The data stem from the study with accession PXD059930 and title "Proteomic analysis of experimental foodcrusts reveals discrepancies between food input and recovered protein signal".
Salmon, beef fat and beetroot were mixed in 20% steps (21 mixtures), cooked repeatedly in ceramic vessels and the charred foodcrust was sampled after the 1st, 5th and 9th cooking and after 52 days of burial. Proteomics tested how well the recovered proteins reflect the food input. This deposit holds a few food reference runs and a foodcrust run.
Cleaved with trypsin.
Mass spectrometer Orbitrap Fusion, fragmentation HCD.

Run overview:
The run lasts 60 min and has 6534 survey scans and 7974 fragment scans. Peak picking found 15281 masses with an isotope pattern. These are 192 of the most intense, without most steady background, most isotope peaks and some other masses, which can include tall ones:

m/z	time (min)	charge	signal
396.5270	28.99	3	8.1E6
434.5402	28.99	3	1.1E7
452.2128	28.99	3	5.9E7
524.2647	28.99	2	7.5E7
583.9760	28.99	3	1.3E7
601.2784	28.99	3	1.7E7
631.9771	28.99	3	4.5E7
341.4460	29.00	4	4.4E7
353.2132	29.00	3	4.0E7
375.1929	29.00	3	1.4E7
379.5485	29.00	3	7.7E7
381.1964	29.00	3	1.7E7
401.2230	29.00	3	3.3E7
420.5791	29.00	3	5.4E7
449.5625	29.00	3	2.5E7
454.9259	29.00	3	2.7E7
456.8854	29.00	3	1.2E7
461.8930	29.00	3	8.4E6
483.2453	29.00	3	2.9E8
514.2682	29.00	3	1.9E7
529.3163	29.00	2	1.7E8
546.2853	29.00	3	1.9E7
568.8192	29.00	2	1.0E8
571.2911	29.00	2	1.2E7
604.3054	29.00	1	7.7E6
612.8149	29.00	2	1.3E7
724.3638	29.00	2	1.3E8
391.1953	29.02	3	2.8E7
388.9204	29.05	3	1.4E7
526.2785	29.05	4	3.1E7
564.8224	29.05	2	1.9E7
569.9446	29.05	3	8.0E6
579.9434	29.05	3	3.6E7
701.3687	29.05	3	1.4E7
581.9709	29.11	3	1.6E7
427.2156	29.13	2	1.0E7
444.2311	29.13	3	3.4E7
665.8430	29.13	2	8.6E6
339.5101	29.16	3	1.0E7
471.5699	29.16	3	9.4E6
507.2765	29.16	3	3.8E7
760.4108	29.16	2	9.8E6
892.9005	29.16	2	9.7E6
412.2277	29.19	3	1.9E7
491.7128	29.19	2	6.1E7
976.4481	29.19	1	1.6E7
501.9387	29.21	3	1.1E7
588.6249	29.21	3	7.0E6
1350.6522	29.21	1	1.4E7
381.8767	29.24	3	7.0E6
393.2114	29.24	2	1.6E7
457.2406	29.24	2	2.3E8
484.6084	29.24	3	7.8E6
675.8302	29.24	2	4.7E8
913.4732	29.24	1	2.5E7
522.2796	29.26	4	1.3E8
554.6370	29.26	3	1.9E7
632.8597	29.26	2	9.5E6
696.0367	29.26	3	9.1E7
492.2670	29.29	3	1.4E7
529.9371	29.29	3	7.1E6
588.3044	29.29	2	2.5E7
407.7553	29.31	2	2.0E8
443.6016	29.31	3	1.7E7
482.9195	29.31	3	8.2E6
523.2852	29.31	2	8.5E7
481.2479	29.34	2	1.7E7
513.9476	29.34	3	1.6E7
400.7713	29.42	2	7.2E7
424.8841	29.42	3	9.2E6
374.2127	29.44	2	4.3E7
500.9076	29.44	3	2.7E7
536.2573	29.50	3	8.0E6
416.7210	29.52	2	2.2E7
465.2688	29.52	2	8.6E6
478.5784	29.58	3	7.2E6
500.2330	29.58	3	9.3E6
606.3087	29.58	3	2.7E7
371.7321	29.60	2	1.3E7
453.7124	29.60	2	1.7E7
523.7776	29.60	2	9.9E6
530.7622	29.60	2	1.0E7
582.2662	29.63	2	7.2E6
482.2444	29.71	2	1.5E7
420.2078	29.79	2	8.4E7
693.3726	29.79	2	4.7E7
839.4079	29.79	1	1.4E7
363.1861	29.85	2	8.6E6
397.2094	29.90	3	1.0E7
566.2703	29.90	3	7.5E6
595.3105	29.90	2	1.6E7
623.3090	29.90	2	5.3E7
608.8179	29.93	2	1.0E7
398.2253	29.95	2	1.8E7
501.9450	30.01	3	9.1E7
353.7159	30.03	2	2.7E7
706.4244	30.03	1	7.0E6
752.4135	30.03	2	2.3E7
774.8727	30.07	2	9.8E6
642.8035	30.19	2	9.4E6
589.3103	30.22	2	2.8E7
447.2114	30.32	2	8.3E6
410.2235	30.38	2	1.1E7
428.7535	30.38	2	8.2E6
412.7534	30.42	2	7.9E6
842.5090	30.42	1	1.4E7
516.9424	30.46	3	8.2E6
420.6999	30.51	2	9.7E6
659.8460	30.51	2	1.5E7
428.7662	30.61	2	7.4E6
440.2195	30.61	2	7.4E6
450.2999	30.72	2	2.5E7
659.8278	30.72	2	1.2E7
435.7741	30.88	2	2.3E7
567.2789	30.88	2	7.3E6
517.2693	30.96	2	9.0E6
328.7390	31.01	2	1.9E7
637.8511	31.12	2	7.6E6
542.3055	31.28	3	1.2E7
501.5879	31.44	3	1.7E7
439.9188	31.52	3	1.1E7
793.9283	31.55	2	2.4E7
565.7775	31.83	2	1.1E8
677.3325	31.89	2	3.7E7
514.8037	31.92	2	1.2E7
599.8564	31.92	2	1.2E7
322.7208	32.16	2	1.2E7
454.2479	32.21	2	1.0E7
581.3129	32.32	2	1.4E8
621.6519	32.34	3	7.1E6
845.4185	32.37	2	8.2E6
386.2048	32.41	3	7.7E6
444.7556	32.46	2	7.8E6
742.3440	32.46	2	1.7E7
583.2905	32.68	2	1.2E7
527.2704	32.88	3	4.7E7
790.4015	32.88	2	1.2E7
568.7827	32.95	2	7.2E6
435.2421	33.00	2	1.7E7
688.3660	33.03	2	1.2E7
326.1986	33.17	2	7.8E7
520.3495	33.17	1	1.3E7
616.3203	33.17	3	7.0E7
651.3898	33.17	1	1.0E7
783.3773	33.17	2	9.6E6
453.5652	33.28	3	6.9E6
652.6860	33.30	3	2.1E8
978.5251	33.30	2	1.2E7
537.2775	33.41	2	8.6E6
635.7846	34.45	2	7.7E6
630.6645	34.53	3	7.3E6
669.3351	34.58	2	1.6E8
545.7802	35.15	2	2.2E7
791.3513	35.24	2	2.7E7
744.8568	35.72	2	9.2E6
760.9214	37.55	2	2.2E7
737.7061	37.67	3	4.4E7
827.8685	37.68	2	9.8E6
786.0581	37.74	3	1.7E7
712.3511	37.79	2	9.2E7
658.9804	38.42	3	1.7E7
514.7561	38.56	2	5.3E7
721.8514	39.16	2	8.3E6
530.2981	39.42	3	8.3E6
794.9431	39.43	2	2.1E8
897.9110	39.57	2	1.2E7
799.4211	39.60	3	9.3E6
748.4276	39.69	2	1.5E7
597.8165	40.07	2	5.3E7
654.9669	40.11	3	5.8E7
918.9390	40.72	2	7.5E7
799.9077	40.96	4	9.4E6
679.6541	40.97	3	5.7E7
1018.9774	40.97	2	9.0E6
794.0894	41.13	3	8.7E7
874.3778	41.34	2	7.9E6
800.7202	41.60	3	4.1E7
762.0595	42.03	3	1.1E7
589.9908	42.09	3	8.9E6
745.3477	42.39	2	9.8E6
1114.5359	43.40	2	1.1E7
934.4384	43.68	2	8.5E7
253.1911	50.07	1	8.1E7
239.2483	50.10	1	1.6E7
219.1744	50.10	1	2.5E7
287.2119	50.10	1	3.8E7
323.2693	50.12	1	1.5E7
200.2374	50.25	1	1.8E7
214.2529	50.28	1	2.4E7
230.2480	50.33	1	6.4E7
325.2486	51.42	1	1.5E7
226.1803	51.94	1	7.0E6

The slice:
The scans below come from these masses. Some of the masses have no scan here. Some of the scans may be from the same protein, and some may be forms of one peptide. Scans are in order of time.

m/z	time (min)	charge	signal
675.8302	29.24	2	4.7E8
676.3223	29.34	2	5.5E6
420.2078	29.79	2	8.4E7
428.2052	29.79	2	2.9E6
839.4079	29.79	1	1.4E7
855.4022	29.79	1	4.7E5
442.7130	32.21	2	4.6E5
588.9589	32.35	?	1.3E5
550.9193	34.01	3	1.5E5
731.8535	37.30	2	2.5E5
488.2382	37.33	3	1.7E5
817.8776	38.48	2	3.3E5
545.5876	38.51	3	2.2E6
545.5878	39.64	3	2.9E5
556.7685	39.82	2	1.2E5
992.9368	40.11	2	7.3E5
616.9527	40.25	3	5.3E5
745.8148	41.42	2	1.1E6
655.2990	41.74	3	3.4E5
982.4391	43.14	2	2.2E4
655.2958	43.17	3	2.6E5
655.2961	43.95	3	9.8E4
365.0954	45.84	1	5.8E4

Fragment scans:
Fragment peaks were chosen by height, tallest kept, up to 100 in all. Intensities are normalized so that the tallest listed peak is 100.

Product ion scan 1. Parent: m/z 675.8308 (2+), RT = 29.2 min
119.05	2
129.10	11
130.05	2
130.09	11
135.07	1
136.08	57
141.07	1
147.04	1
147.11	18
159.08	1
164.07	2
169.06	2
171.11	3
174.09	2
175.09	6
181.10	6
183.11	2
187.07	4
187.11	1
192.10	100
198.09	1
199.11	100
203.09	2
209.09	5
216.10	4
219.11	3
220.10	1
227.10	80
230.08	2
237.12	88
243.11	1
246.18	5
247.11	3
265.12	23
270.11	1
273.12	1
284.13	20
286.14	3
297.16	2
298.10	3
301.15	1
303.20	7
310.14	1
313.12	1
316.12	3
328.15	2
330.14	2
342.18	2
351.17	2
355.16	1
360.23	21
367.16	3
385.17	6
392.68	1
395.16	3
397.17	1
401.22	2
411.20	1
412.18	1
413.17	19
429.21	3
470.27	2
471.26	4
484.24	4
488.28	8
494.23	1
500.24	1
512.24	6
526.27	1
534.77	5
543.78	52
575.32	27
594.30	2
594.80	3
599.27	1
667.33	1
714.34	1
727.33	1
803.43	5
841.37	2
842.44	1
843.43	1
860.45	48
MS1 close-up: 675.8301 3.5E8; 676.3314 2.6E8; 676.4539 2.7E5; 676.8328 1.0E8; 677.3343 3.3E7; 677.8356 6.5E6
Explained peaks: 147.11 y1 +K, 246.18 y2 +V, 303.20 y3 +G, 360.23 y4 +G, 488.28 y5 +Q, 575.32 y6 +S, 803.43 y8 +EV, 860.45 y9 +G, 543.78 y11^2 +PE, 594.30 y12^2 +T, 265.12 b2 +YT, 129.10 y1-18, 130.09 y1-17, 471.26 y5-17, 842.44 y9-18, 534.77 y11-18^2, 247.11 b2-18, 237.12 a2, 159.08 internal EG-28, 169.06 internal EG-18, 171.11 internal TP-28, 181.10 internal TP-18, 187.07 internal EG, 187.11 internal VS, 198.09 internal SQ-18, 199.11 internal TP, 209.09 internal PE-18, 216.10 internal SQ, 227.10 internal PE, 243.11 internal QGG, 273.12 internal SQG, 284.13 internal PEG, 286.14 internal GEV, 298.10 internal EGE-18, 310.14 internal TPE-18, 316.12 internal EGE, 328.15 internal TPE, 330.14 internal SQGG, 342.18 internal QGGV, 385.17 internal TPEG, 413.17 internal PEGE, 512.24 internal PEGEV, 599.27 internal PEGEVS, 136.08 Imm-Y, 594.80 y12^2 iso1
Likeliest peptide: YTPEGEVSQGGVK (confidence 0.99)
From: Calcium-transporting ATPase (atp2a1l, A0A1S3NFL1, Salmo salar)

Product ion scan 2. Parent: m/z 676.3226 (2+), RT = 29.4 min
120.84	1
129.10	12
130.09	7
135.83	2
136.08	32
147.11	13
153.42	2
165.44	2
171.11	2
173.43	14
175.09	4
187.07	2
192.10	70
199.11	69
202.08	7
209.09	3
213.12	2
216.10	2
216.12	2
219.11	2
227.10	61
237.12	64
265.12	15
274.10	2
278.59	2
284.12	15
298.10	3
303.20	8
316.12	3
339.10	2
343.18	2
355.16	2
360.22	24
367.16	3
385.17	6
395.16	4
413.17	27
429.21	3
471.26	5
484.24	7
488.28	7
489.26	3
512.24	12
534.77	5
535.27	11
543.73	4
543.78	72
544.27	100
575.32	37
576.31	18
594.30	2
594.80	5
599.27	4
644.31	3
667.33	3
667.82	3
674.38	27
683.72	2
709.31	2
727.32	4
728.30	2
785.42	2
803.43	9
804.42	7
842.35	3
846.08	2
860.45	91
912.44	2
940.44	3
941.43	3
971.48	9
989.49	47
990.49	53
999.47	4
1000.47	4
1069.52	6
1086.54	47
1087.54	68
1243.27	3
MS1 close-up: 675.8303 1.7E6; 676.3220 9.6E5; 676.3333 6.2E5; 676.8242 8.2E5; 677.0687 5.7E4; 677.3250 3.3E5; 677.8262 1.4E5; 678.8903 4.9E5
Explained peaks: no ion series assigned
Likeliest peptide: unknown

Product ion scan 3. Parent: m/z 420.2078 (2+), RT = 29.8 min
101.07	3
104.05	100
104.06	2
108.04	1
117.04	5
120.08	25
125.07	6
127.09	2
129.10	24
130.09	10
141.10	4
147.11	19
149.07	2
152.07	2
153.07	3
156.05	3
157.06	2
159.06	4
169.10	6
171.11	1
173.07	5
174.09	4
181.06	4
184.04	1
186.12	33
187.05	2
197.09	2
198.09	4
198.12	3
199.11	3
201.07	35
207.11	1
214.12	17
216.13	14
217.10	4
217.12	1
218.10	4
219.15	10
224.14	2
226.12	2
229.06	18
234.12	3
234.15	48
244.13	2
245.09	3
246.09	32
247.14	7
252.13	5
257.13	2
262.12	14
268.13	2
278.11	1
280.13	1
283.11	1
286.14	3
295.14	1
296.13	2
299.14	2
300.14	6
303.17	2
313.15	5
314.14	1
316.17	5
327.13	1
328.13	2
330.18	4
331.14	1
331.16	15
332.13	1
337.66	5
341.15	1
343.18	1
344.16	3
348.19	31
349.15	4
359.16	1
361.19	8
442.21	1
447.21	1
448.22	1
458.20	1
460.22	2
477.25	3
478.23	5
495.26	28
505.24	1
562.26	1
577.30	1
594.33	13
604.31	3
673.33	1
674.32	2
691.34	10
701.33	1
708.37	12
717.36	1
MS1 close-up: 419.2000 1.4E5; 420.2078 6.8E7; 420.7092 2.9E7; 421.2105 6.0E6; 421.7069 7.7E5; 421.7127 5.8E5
Explained peaks: 147.11 y1 +K, 234.15 y2 +S, 348.19 y3 +N, 495.26 y4 +F, 594.33 y5 +V, 708.37 y6 +N, 246.09 b2 +MN, 129.10 y1-18, 130.09 y1-17, 216.13 y2-18, 217.12 y2-17, 330.18 y3-18, 331.16 y3-17, 477.25 y4-18, 478.23 y4-17, 577.30 y5-17, 691.34 y6-17, 229.06 b2-17, 328.13 b3-17, 218.10 a2, 186.12 internal NV-28, 214.12 internal NV, 219.15 internal VF-28, 234.12 internal FN-28, 247.14 internal VF, 262.12 internal FN, 331.14 internal FNS-18, 349.15 internal FNS, 361.19 internal NVF, 448.22 internal VFNS, 104.05 Imm-M, 120.08 Imm-F
Likeliest peptide: MNVFNSK (confidence 0.99)
From: Calcium-transporting ATPase (atp2a1l, A0A1S3NFL1, Salmo salar)

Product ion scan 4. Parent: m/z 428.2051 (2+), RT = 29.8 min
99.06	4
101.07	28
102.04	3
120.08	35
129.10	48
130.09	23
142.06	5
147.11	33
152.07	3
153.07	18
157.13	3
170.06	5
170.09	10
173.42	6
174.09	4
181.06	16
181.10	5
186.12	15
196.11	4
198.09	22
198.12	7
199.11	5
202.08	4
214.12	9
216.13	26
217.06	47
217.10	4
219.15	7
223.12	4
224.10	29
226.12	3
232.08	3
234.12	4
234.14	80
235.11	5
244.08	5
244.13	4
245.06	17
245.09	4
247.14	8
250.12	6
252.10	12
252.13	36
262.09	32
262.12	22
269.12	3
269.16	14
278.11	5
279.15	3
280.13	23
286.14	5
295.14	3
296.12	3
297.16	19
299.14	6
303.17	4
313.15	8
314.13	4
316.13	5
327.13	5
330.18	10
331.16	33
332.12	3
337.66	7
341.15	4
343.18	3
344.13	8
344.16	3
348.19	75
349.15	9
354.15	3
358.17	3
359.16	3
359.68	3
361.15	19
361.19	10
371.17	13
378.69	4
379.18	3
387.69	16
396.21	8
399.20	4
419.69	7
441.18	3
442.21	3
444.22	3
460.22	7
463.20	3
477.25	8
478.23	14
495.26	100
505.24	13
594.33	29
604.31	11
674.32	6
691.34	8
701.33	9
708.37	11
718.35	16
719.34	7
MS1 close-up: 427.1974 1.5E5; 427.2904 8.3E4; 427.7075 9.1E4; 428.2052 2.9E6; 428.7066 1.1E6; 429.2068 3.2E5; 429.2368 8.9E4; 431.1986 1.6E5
Against scan 3, the neutral mass is about 15.99 Da heavier. Shared peaks include scan 3's y1, y2, y3, y4, y5 and y6. Shifted by that mass: scan 3's b2 to 262.09.
Explained peaks: 147.11 y1 +K, 234.14 y2 +S, 348.19 y3 +N, 495.26 y4 +F, 594.33 y5 +V, 708.37 y6 +N, 262.09 b2 +M[+15.9949]N, 361.15 b3 +V, 129.10 y1-18, 130.09 y1-17, 216.13 y2-18, 330.18 y3-18, 331.16 y3-17, 477.25 y4-18, 478.23 y4-17, 691.34 y6-17, 198.09 b2-64, 244.08 b2-18, 245.06 b2-17, 297.16 b3-64, 344.13 b3-17, 444.22 b4-64, 396.21 p-64^2, 419.69 p-17^2, 186.12 internal NV-28, 214.12 internal NV, 219.15 internal VF-28, 234.12 internal FN-28, 247.14 internal VF, 262.12 internal FN, 349.15 internal FNS, 361.19 internal NVF, 120.08 Imm-F
Likeliest peptide: M[+15.9949]NVFNSK (confidence 0.99)
From: Calcium-transporting ATPase (atp2a1l, A0A1S3NFL1, Salmo salar)

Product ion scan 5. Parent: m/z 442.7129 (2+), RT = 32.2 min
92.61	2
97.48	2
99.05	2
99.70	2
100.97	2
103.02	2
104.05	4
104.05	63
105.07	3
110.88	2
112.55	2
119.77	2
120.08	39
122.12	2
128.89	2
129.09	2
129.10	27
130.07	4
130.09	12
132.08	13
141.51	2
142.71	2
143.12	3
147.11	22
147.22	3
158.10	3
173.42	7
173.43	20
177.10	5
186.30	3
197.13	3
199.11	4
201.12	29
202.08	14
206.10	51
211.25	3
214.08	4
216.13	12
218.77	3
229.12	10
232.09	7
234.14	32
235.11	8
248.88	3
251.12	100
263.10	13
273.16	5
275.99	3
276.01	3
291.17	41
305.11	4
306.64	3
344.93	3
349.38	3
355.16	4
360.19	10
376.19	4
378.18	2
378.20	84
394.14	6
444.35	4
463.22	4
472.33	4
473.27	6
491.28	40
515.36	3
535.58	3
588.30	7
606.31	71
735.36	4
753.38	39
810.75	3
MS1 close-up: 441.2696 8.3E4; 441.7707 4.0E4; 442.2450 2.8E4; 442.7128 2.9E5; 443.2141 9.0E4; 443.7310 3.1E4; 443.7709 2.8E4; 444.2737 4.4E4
Explained peaks: 147.11 y1 +K, 234.14 y2 +S, 291.17 y3 +G, 378.20 y4 +S, 491.28 y5 +I, 606.31 y6 +D, 753.38 y7 +F, 394.14 b3 +MFD, 129.10 y1-18, 130.09 y1-17, 216.13 y2-18, 273.16 y3-18, 360.19 y4-18, 473.27 y5-18, 588.30 y6-18, 735.36 y7-18, 251.12 a2, 201.12 internal IS, 214.08 internal SGS-18, 229.12 internal DI, 232.09 internal SGS, 235.11 internal FD-28, 263.10 internal FD, 376.19 internal FDI, 104.05 Imm-M, 120.08 Imm-F
Likeliest peptide: MFDISGSK (confidence 0.99)
From: Calcium-transporting ATPase (atp2a1l, A0A1S3NFL1, Salmo salar)

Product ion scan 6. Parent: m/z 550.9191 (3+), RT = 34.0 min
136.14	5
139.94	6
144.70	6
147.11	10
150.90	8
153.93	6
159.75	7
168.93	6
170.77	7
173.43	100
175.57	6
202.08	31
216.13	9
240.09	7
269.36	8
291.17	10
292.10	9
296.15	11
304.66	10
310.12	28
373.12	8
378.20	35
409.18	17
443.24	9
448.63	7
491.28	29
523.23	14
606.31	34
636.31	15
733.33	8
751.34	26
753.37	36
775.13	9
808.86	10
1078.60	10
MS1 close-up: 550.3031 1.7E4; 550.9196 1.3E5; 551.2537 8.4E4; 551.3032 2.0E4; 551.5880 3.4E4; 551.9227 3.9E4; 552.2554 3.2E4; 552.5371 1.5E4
Against scan 5, this peptide measures about 766.32 Da heavier. Recurring here: scan 5's y1, y3, y4, y5, y6 and y7.
Explained peaks: 147.11 y1 +K, 291.17 y3 +GS, 378.20 y4 +S, 491.28 y5 +I, 606.31 y6 +D, 753.37 y7 +F, 310.12 b3 +GDH, 409.18 b4 +V, 523.23 b5 +N, 636.31 b6 +L, 751.34 b7 +D, 216.13 y2-18, 292.10 b3-18, 733.33 b7-18
Likeliest peptide: GDHVNLDM[+15.9949]FDISGSK (confidence 0.99)
From: Calcium-transporting ATPase (atp2a1l, A0A1S3NFL1, Salmo salar)

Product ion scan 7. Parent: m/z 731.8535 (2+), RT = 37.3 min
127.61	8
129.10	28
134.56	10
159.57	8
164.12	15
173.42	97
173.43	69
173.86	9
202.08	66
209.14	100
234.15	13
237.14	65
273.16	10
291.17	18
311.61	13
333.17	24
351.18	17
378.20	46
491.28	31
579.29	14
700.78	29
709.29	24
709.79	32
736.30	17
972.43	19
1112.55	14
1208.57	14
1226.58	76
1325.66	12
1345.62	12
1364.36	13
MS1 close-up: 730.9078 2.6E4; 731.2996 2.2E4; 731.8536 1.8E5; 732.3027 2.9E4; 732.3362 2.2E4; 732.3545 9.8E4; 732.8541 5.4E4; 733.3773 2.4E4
Against scan 5, this peptide measures about 578.28 Da heavier. Recurring here: that scan's y2, y3, y4 and y5. Shifted by that mass: scan 5's b3 to 972.43 (b8 here).
Explained peaks: 234.15 y2 +SK, 291.17 y3 +G, 378.20 y4 +S, 491.28 y5 +I, 1226.58 y11, 237.14 b2 +HV, 351.18 b3 +N, 579.29 b5 +LD, 972.43 b8 +MFD, 129.10 y1-18, 273.16 y3-18, 1208.57 y11-18, 333.17 b3-18, 209.14 a2
Likeliest peptide: HVNLDMFDISGSK (confidence 0.99)
From: Calcium-transporting ATPase (atp2a1l, A0A1S3NFL1, Salmo salar)

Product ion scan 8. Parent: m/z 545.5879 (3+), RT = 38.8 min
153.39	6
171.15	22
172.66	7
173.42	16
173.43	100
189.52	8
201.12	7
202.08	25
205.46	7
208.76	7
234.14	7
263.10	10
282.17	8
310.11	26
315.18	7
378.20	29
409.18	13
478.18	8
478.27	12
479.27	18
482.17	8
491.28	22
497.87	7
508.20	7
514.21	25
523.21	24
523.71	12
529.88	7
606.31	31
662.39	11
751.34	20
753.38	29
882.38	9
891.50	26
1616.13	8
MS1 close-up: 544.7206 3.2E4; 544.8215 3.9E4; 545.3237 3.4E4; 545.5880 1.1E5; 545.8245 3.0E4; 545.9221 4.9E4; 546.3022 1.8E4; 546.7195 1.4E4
Against scan 6, this peptide measures about 15.99 Da lighter. Shared peaks include scan 6's b3, b4, b7, y4, y5, y6 and y7.
Explained peaks: 234.14 y2 +SK, 378.20 y4 +SG, 491.28 y5 +I, 606.31 y6 +D, 753.38 y7 +F, 310.11 b3 +GDH, 409.18 b4 +V, 751.34 b7 +NLD, 882.38 b8 +M
Likeliest peptide: GDHVNLDMFDISGSK (confidence 0.99)
From: Calcium-transporting ATPase (atp2a1l, A0A1S3NFL1, Salmo salar)

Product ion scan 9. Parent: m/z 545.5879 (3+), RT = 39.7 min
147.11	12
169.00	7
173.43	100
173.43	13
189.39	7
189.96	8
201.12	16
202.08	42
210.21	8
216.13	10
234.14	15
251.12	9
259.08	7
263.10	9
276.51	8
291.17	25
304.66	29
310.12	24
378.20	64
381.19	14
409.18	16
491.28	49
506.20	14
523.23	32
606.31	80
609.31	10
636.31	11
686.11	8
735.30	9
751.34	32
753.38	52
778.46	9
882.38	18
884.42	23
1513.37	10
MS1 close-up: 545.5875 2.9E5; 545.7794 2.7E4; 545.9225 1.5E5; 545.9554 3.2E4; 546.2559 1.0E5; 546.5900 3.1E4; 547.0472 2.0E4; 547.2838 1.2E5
The same precursor as scan 8. The peaks in common include scan 8's b4, b7, b8, y2, y4, y5, y6 and y7.
Explained peaks: 147.11 y1 +K, 234.14 y2 +S, 291.17 y3 +G, 378.20 y4 +S, 491.28 y5 +I, 606.31 y6 +D, 753.38 y7 +F, 884.42 y8 +M, 310.12 b3 +GDH, 409.18 b4 +V, 523.23 b5 +N, 636.31 b6 +L, 751.34 b7 +D, 882.38 b8 +M, 216.13 y2-18, 506.20 b5-17, 381.19 a4, 201.12 internal IS, 263.10 internal FD
Likeliest peptide: GDHVNLDMFDISGSK (confidence 0.99)
From: Calcium-transporting ATPase (atp2a1l, A0A1S3NFL1, Salmo salar)

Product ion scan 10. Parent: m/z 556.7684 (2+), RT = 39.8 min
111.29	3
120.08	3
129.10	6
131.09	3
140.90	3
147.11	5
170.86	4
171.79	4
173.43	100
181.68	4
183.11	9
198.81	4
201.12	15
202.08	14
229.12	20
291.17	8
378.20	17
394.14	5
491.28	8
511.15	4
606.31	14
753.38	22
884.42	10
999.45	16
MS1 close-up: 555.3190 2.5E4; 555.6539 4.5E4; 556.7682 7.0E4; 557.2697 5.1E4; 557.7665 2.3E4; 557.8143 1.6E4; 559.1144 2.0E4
Against scan 5, this peptide measures about 228.11 Da heavier. The peaks in common include scan 5's y1, y3, y4, y5, y6 and y7.
Explained peaks: 147.11 y1 +K, 291.17 y3 +GS, 378.20 y4 +S, 491.28 y5 +I, 606.31 y6 +D, 753.38 y7 +F, 884.42 y8 +M, 999.45 y9 +D, 229.12 b2 +LD, 129.10 y1-18, 201.12 a2, 394.14 internal DMF, 120.08 Imm-F
Likeliest peptide: LDMFDISGSK (confidence 0.99)
From: Calcium-transporting ATPase (atp2a1l, A0A1S3NFL1, Salmo salar)

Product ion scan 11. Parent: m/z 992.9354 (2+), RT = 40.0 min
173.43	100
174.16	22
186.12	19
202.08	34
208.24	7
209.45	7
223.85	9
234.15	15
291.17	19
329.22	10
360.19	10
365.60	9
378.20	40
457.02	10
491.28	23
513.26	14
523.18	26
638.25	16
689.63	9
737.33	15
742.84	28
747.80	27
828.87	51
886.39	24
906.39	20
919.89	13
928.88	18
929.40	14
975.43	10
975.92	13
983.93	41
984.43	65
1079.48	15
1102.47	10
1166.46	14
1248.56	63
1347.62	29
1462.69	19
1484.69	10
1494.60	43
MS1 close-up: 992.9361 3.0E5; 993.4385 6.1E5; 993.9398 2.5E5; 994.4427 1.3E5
Compared with scan 8, the neutral mass is about 350.11 Da heavier. The peaks in common include scan 8's y2, y4 and y5.
Explained peaks: 234.15 y2 +SK, 291.17 y3 +G, 378.20 y4 +S, 491.28 y5 +I, 1248.56 y11, 1347.62 y12 +V, 1484.69 y13 +H, 742.84 y13^2, 828.87 y15^2 +GD, 886.39 y16^2 +D, 638.25 b6, 737.33 b7 +V, 1079.48 b10 +NLD, 1494.60 b13 +MFD[+21.9819], 747.80 b13^2, 919.89 b17^2, 360.19 y4-18, 186.12 a2, 983.93 p-18^2, 984.43 p-17^2
Likeliest peptide: NVDGDHVNLDMFDISGSK, carrying a sodium ion in place of a proton (+21.982 Da) at an undetermined site (confidence 0.90)
From: Calcium-transporting ATPase (atp2a1l, A0A1S3NFL1, Salmo salar)

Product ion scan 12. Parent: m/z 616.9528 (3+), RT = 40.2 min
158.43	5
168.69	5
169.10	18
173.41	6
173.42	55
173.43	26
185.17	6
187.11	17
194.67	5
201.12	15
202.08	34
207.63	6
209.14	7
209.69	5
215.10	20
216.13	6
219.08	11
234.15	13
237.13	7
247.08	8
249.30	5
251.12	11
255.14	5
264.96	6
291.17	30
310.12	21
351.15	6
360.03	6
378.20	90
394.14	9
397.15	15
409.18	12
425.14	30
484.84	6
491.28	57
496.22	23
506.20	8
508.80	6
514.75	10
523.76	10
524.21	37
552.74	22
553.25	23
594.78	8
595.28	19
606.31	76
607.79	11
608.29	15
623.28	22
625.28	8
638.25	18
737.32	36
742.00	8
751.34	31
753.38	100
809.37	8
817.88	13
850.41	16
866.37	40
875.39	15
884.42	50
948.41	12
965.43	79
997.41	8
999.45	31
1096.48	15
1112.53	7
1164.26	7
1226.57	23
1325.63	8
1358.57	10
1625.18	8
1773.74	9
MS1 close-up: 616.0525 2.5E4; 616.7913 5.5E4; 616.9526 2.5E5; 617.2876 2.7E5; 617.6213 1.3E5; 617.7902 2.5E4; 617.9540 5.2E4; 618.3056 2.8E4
Relative to scan 8, the neutral mass is about 214.09 Da heavier. Shared peaks include that scan's y2, y4, y5, y6 and y7. Moved by the same mass: scan 8's b3 to 524.21 (b5 here), b4 to 623.28 (b6 here), b7 to 965.43 (b9 here), b8 to 1096.48 (b10 here).
Explained peaks: 234.15 y2 +SK, 291.17 y3 +G, 378.20 y4 +S, 491.28 y5 +I, 606.31 y6 +D, 753.38 y7 +F, 884.42 y8 +M, 999.45 y9 +D, 1112.53 y10 +L, 1226.57 y11 +N, 1325.63 y12 +V, 817.88 y15^2 +GDH, 875.39 y16^2 +D, 215.10 b2 +VD, 524.21 b5 +GDH, 623.28 b6 +V, 737.32 b7 +N, 850.41 b8 +L, 965.43 b9 +D, 1096.48 b10 +M, 1358.57 b12 +FD, 216.13 y2-18, 809.37 y15-17^2, 506.20 b5-18, 948.41 b9-17, 187.11 a2, 496.22 a5, 595.28 a6, 201.12 internal IS, 209.14 internal HV-28, 219.08 internal DM-28, 237.13 internal HV, 247.08 internal DM, 310.12 internal GDH, 394.14 internal DMF, 409.18 internal GDHV, 425.14 internal DGDH
Likeliest peptide: VDGDHVNLDMFDISGSK (confidence 0.99)
From: Calcium-transporting ATPase (atp2a1l, A0A1S3NFL1, Salmo salar)

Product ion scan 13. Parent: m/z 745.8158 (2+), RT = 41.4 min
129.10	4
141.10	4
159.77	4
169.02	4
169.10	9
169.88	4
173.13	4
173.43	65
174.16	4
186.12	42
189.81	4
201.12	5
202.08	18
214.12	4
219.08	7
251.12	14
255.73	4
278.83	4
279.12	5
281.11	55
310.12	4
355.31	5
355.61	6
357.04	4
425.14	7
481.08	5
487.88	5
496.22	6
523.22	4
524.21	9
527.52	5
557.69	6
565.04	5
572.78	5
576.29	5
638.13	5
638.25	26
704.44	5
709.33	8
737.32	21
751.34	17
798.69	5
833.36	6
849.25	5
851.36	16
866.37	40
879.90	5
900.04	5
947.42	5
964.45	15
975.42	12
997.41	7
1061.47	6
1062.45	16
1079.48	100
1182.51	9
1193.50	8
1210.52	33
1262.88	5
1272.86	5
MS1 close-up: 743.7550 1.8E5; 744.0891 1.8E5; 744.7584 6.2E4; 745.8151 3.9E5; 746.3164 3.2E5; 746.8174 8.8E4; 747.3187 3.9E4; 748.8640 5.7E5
Relative to scan 11, this peptide measures about 494.24 Da lighter. The peaks in common include scan 11's b6, b7 and b10.
Explained peaks: 281.11 y2 +FD, 214.12 b2 +NV, 638.25 b6, 737.32 b7 +V, 851.36 b8 +N, 964.45 b9 +L, 1079.48 b10 +D, 1210.52 b11 +M, 833.36 b8-18, 947.42 b9-17, 1061.47 b10-18, 1062.45 b10-17, 1193.50 b11-17, 186.12 a2, 709.33 a7, 1182.51 a11, 251.12 internal MF-28, 279.12 internal MF, 310.12 internal GDH, 425.14 internal DGDH
Likeliest peptide: NVDGDHVNLDMFD (confidence 0.98)
From: Calcium-transporting ATPase (atp2a1l, A0A1S3NFL1, Salmo salar)

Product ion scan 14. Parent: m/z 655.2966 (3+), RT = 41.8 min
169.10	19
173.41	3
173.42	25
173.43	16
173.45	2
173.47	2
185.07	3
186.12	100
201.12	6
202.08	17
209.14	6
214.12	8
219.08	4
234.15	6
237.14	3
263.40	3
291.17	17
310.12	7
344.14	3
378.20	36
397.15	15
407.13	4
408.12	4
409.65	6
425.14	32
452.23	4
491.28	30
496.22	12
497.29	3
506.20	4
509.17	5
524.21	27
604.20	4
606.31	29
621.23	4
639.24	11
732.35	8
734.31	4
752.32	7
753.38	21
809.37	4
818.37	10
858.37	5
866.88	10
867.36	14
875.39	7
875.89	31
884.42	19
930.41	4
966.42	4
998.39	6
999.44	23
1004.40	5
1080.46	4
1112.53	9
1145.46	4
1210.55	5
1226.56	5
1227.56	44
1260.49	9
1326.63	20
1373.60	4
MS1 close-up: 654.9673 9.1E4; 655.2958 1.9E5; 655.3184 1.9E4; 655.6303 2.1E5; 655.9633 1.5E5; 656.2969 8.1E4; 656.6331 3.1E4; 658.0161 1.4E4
Compared with scan 11, the neutral mass is about 20.99 Da lighter. Shared peaks include scan 11's y2, y3, y4 and y5. Shifted by that mass, divided by the ion's charge: that scan's y11 to 1227.56, y12 to 1326.63, y13^2 to 732.35, y15^2 to 818.37, y16^2 to 875.89.
Explained peaks: 234.15 y2 +SK, 291.17 y3 +G, 378.20 y4 +S, 491.28 y5 +I, 606.31 y6 +D, 753.38 y7 +F, 884.42 y8 +M, 999.44 y9 +D, 1112.53 y10 +L, 1227.56 y11 +N[+0.9840], 1326.63 y12 +V, 732.35 y13^2 +H, 818.37 y15^2 +GD, 875.89 y16^2 +D, 214.12 b2 +NV, 1080.46 b10, 866.88 y16-18^2, 621.23 b6-17, 186.12 a2, 201.12 internal IS, 209.14 internal HV-28, 237.14 internal HV, 310.12 internal GDH, 344.14 internal N[+0.9840]LD, 425.14 internal DGDH, 509.17 internal DMFD
Likeliest peptide: NVDGDHVN[+0.9840]LDMFDISGSK (confidence 0.90)
From: Calcium-transporting ATPase (atp2a1l, A0A1S3NFL1, Salmo salar)

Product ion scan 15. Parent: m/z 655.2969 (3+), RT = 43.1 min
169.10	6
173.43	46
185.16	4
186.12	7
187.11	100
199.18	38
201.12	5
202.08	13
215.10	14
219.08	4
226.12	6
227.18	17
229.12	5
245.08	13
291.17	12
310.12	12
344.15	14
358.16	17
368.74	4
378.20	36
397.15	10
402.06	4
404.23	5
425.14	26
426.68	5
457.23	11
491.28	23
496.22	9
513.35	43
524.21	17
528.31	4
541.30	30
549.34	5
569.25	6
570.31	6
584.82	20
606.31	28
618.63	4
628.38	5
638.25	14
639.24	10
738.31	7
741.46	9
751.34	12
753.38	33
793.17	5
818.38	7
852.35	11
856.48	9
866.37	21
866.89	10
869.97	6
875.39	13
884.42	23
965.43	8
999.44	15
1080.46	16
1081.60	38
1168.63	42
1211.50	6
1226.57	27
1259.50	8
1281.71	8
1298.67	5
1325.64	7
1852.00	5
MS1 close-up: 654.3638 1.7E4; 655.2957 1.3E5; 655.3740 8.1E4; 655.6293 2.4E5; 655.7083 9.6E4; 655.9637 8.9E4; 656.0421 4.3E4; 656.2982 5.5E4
The same precursor as scan 14. A modification may sit on another residue here, which would move the fragments between the two sites. The peaks in common include scan 14's b10, y3, y4, y5, y6, y7, y8 and y9.
Explained peaks: 291.17 y3 +GSK, 378.20 y4 +S, 491.28 y5 +I, 606.31 y6 +D, 753.38 y7 +F, 884.42 y8 +M, 999.44 y9 +D, 1226.57 y11 +NL, 1325.64 y12 +V, 875.39 y16^2, 215.10 b2 +N[+0.9840]V, 639.24 b6, 738.31 b7 +V, 852.35 b8 +N, 426.68 b8^2, 965.43 b9 +L, 1080.46 b10 +D, 1211.50 b11 +M, 866.89 y16-17^2, 187.11 a2, 201.12 internal IS, 229.12 internal LD, 310.12 internal GDH, 425.14 internal DGDH
Likeliest peptide: N[+0.9840]VDGDHVNLDMFDISGSK (confidence 0.95)
From: Calcium-transporting ATPase (atp2a1l, A0A1S3NFL1, Salmo salar)

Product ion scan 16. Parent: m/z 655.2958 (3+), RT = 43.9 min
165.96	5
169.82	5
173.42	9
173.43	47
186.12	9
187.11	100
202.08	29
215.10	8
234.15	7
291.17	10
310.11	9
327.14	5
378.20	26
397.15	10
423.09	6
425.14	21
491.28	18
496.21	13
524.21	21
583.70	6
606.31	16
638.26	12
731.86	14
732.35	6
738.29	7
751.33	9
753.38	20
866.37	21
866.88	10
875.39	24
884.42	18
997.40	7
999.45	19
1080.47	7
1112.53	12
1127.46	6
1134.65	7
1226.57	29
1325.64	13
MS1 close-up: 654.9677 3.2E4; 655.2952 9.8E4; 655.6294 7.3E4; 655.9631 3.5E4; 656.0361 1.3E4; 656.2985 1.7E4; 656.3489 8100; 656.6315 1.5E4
Same precursor as scan 14, but 2 min later. A modification may sit on another residue here, which would move the fragments between the two sites. The peaks in common include that scan's y3, y4, y5, y6, y7, y8, y9 and y10.
Explained peaks: 234.15 y2 +SK, 291.17 y3 +G, 378.20 y4 +S, 491.28 y5 +I, 606.31 y6 +D, 753.38 y7 +F, 884.42 y8 +M, 999.45 y9 +D, 1112.53 y10 +L, 1226.57 y11 +N, 1325.64 y12 +V, 731.86 y13^2 +H, 875.39 y16^2 +DGD, 215.10 b2 +N[+0.9840]V, 1080.47 b10, 866.88 y16-17^2, 187.11 a2, 310.11 internal GDH, 425.14 internal DGDH
Likeliest peptide: N[+0.9840]VDGDHVNLDMFDISGSK (confidence 0.95)
From: Calcium-transporting ATPase (atp2a1l, A0A1S3NFL1, Salmo salar)

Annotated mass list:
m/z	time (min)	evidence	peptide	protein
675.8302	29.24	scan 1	YTPEGEVSQGGVK	atp2a1l
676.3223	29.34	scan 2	unassigned	-
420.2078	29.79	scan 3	MNVFNSK	atp2a1l
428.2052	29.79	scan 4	M[+15.9949]NVFNSK	atp2a1l
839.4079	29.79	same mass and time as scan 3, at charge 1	MNVFNSK	atp2a1l
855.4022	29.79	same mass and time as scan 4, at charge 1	M[+15.9949]NVFNSK	atp2a1l
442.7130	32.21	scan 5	MFDISGSK	atp2a1l
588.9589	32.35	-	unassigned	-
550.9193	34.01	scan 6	GDHVNLDM[+15.9949]FDISGSK	atp2a1l
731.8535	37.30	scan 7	HVNLDMFDISGSK	atp2a1l
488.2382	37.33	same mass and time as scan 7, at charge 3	HVNLDMFDISGSK	atp2a1l
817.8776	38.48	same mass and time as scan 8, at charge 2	GDHVNLDMFDISGSK	atp2a1l
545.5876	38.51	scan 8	GDHVNLDMFDISGSK	atp2a1l
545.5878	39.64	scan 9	GDHVNLDMFDISGSK	atp2a1l
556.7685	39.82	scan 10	LDMFDISGSK	atp2a1l
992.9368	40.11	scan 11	NVDGDHVNLDMFDISGSK with a sodium ion in place of a proton (+21.982 Da) (unlocalised)	atp2a1l
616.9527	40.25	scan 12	VDGDHVNLDMFDISGSK	atp2a1l
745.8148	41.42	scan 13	NVDGDHVNLDMFD	atp2a1l
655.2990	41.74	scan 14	NVDGDHVN[+0.9840]LDMFDISGSK	atp2a1l
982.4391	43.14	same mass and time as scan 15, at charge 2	N[+0.9840]VDGDHVNLDMFDISGSK	atp2a1l
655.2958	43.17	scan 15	N[+0.9840]VDGDHVNLDMFDISGSK	atp2a1l
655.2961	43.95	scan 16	N[+0.9840]VDGDHVNLDMFDISGSK	atp2a1l
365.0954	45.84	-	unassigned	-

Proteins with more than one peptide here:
- Scans 1, 3, 4, 5, 6, 7, 8, 9, 10, 11, 12, 13, 14, 15 and 16: 9 peptides of Calcium-transporting ATPase (atp2a1l, A0A1S3NFL1, Salmo salar). These scans cover residues 371-401 and 452-458 of its 993 residues.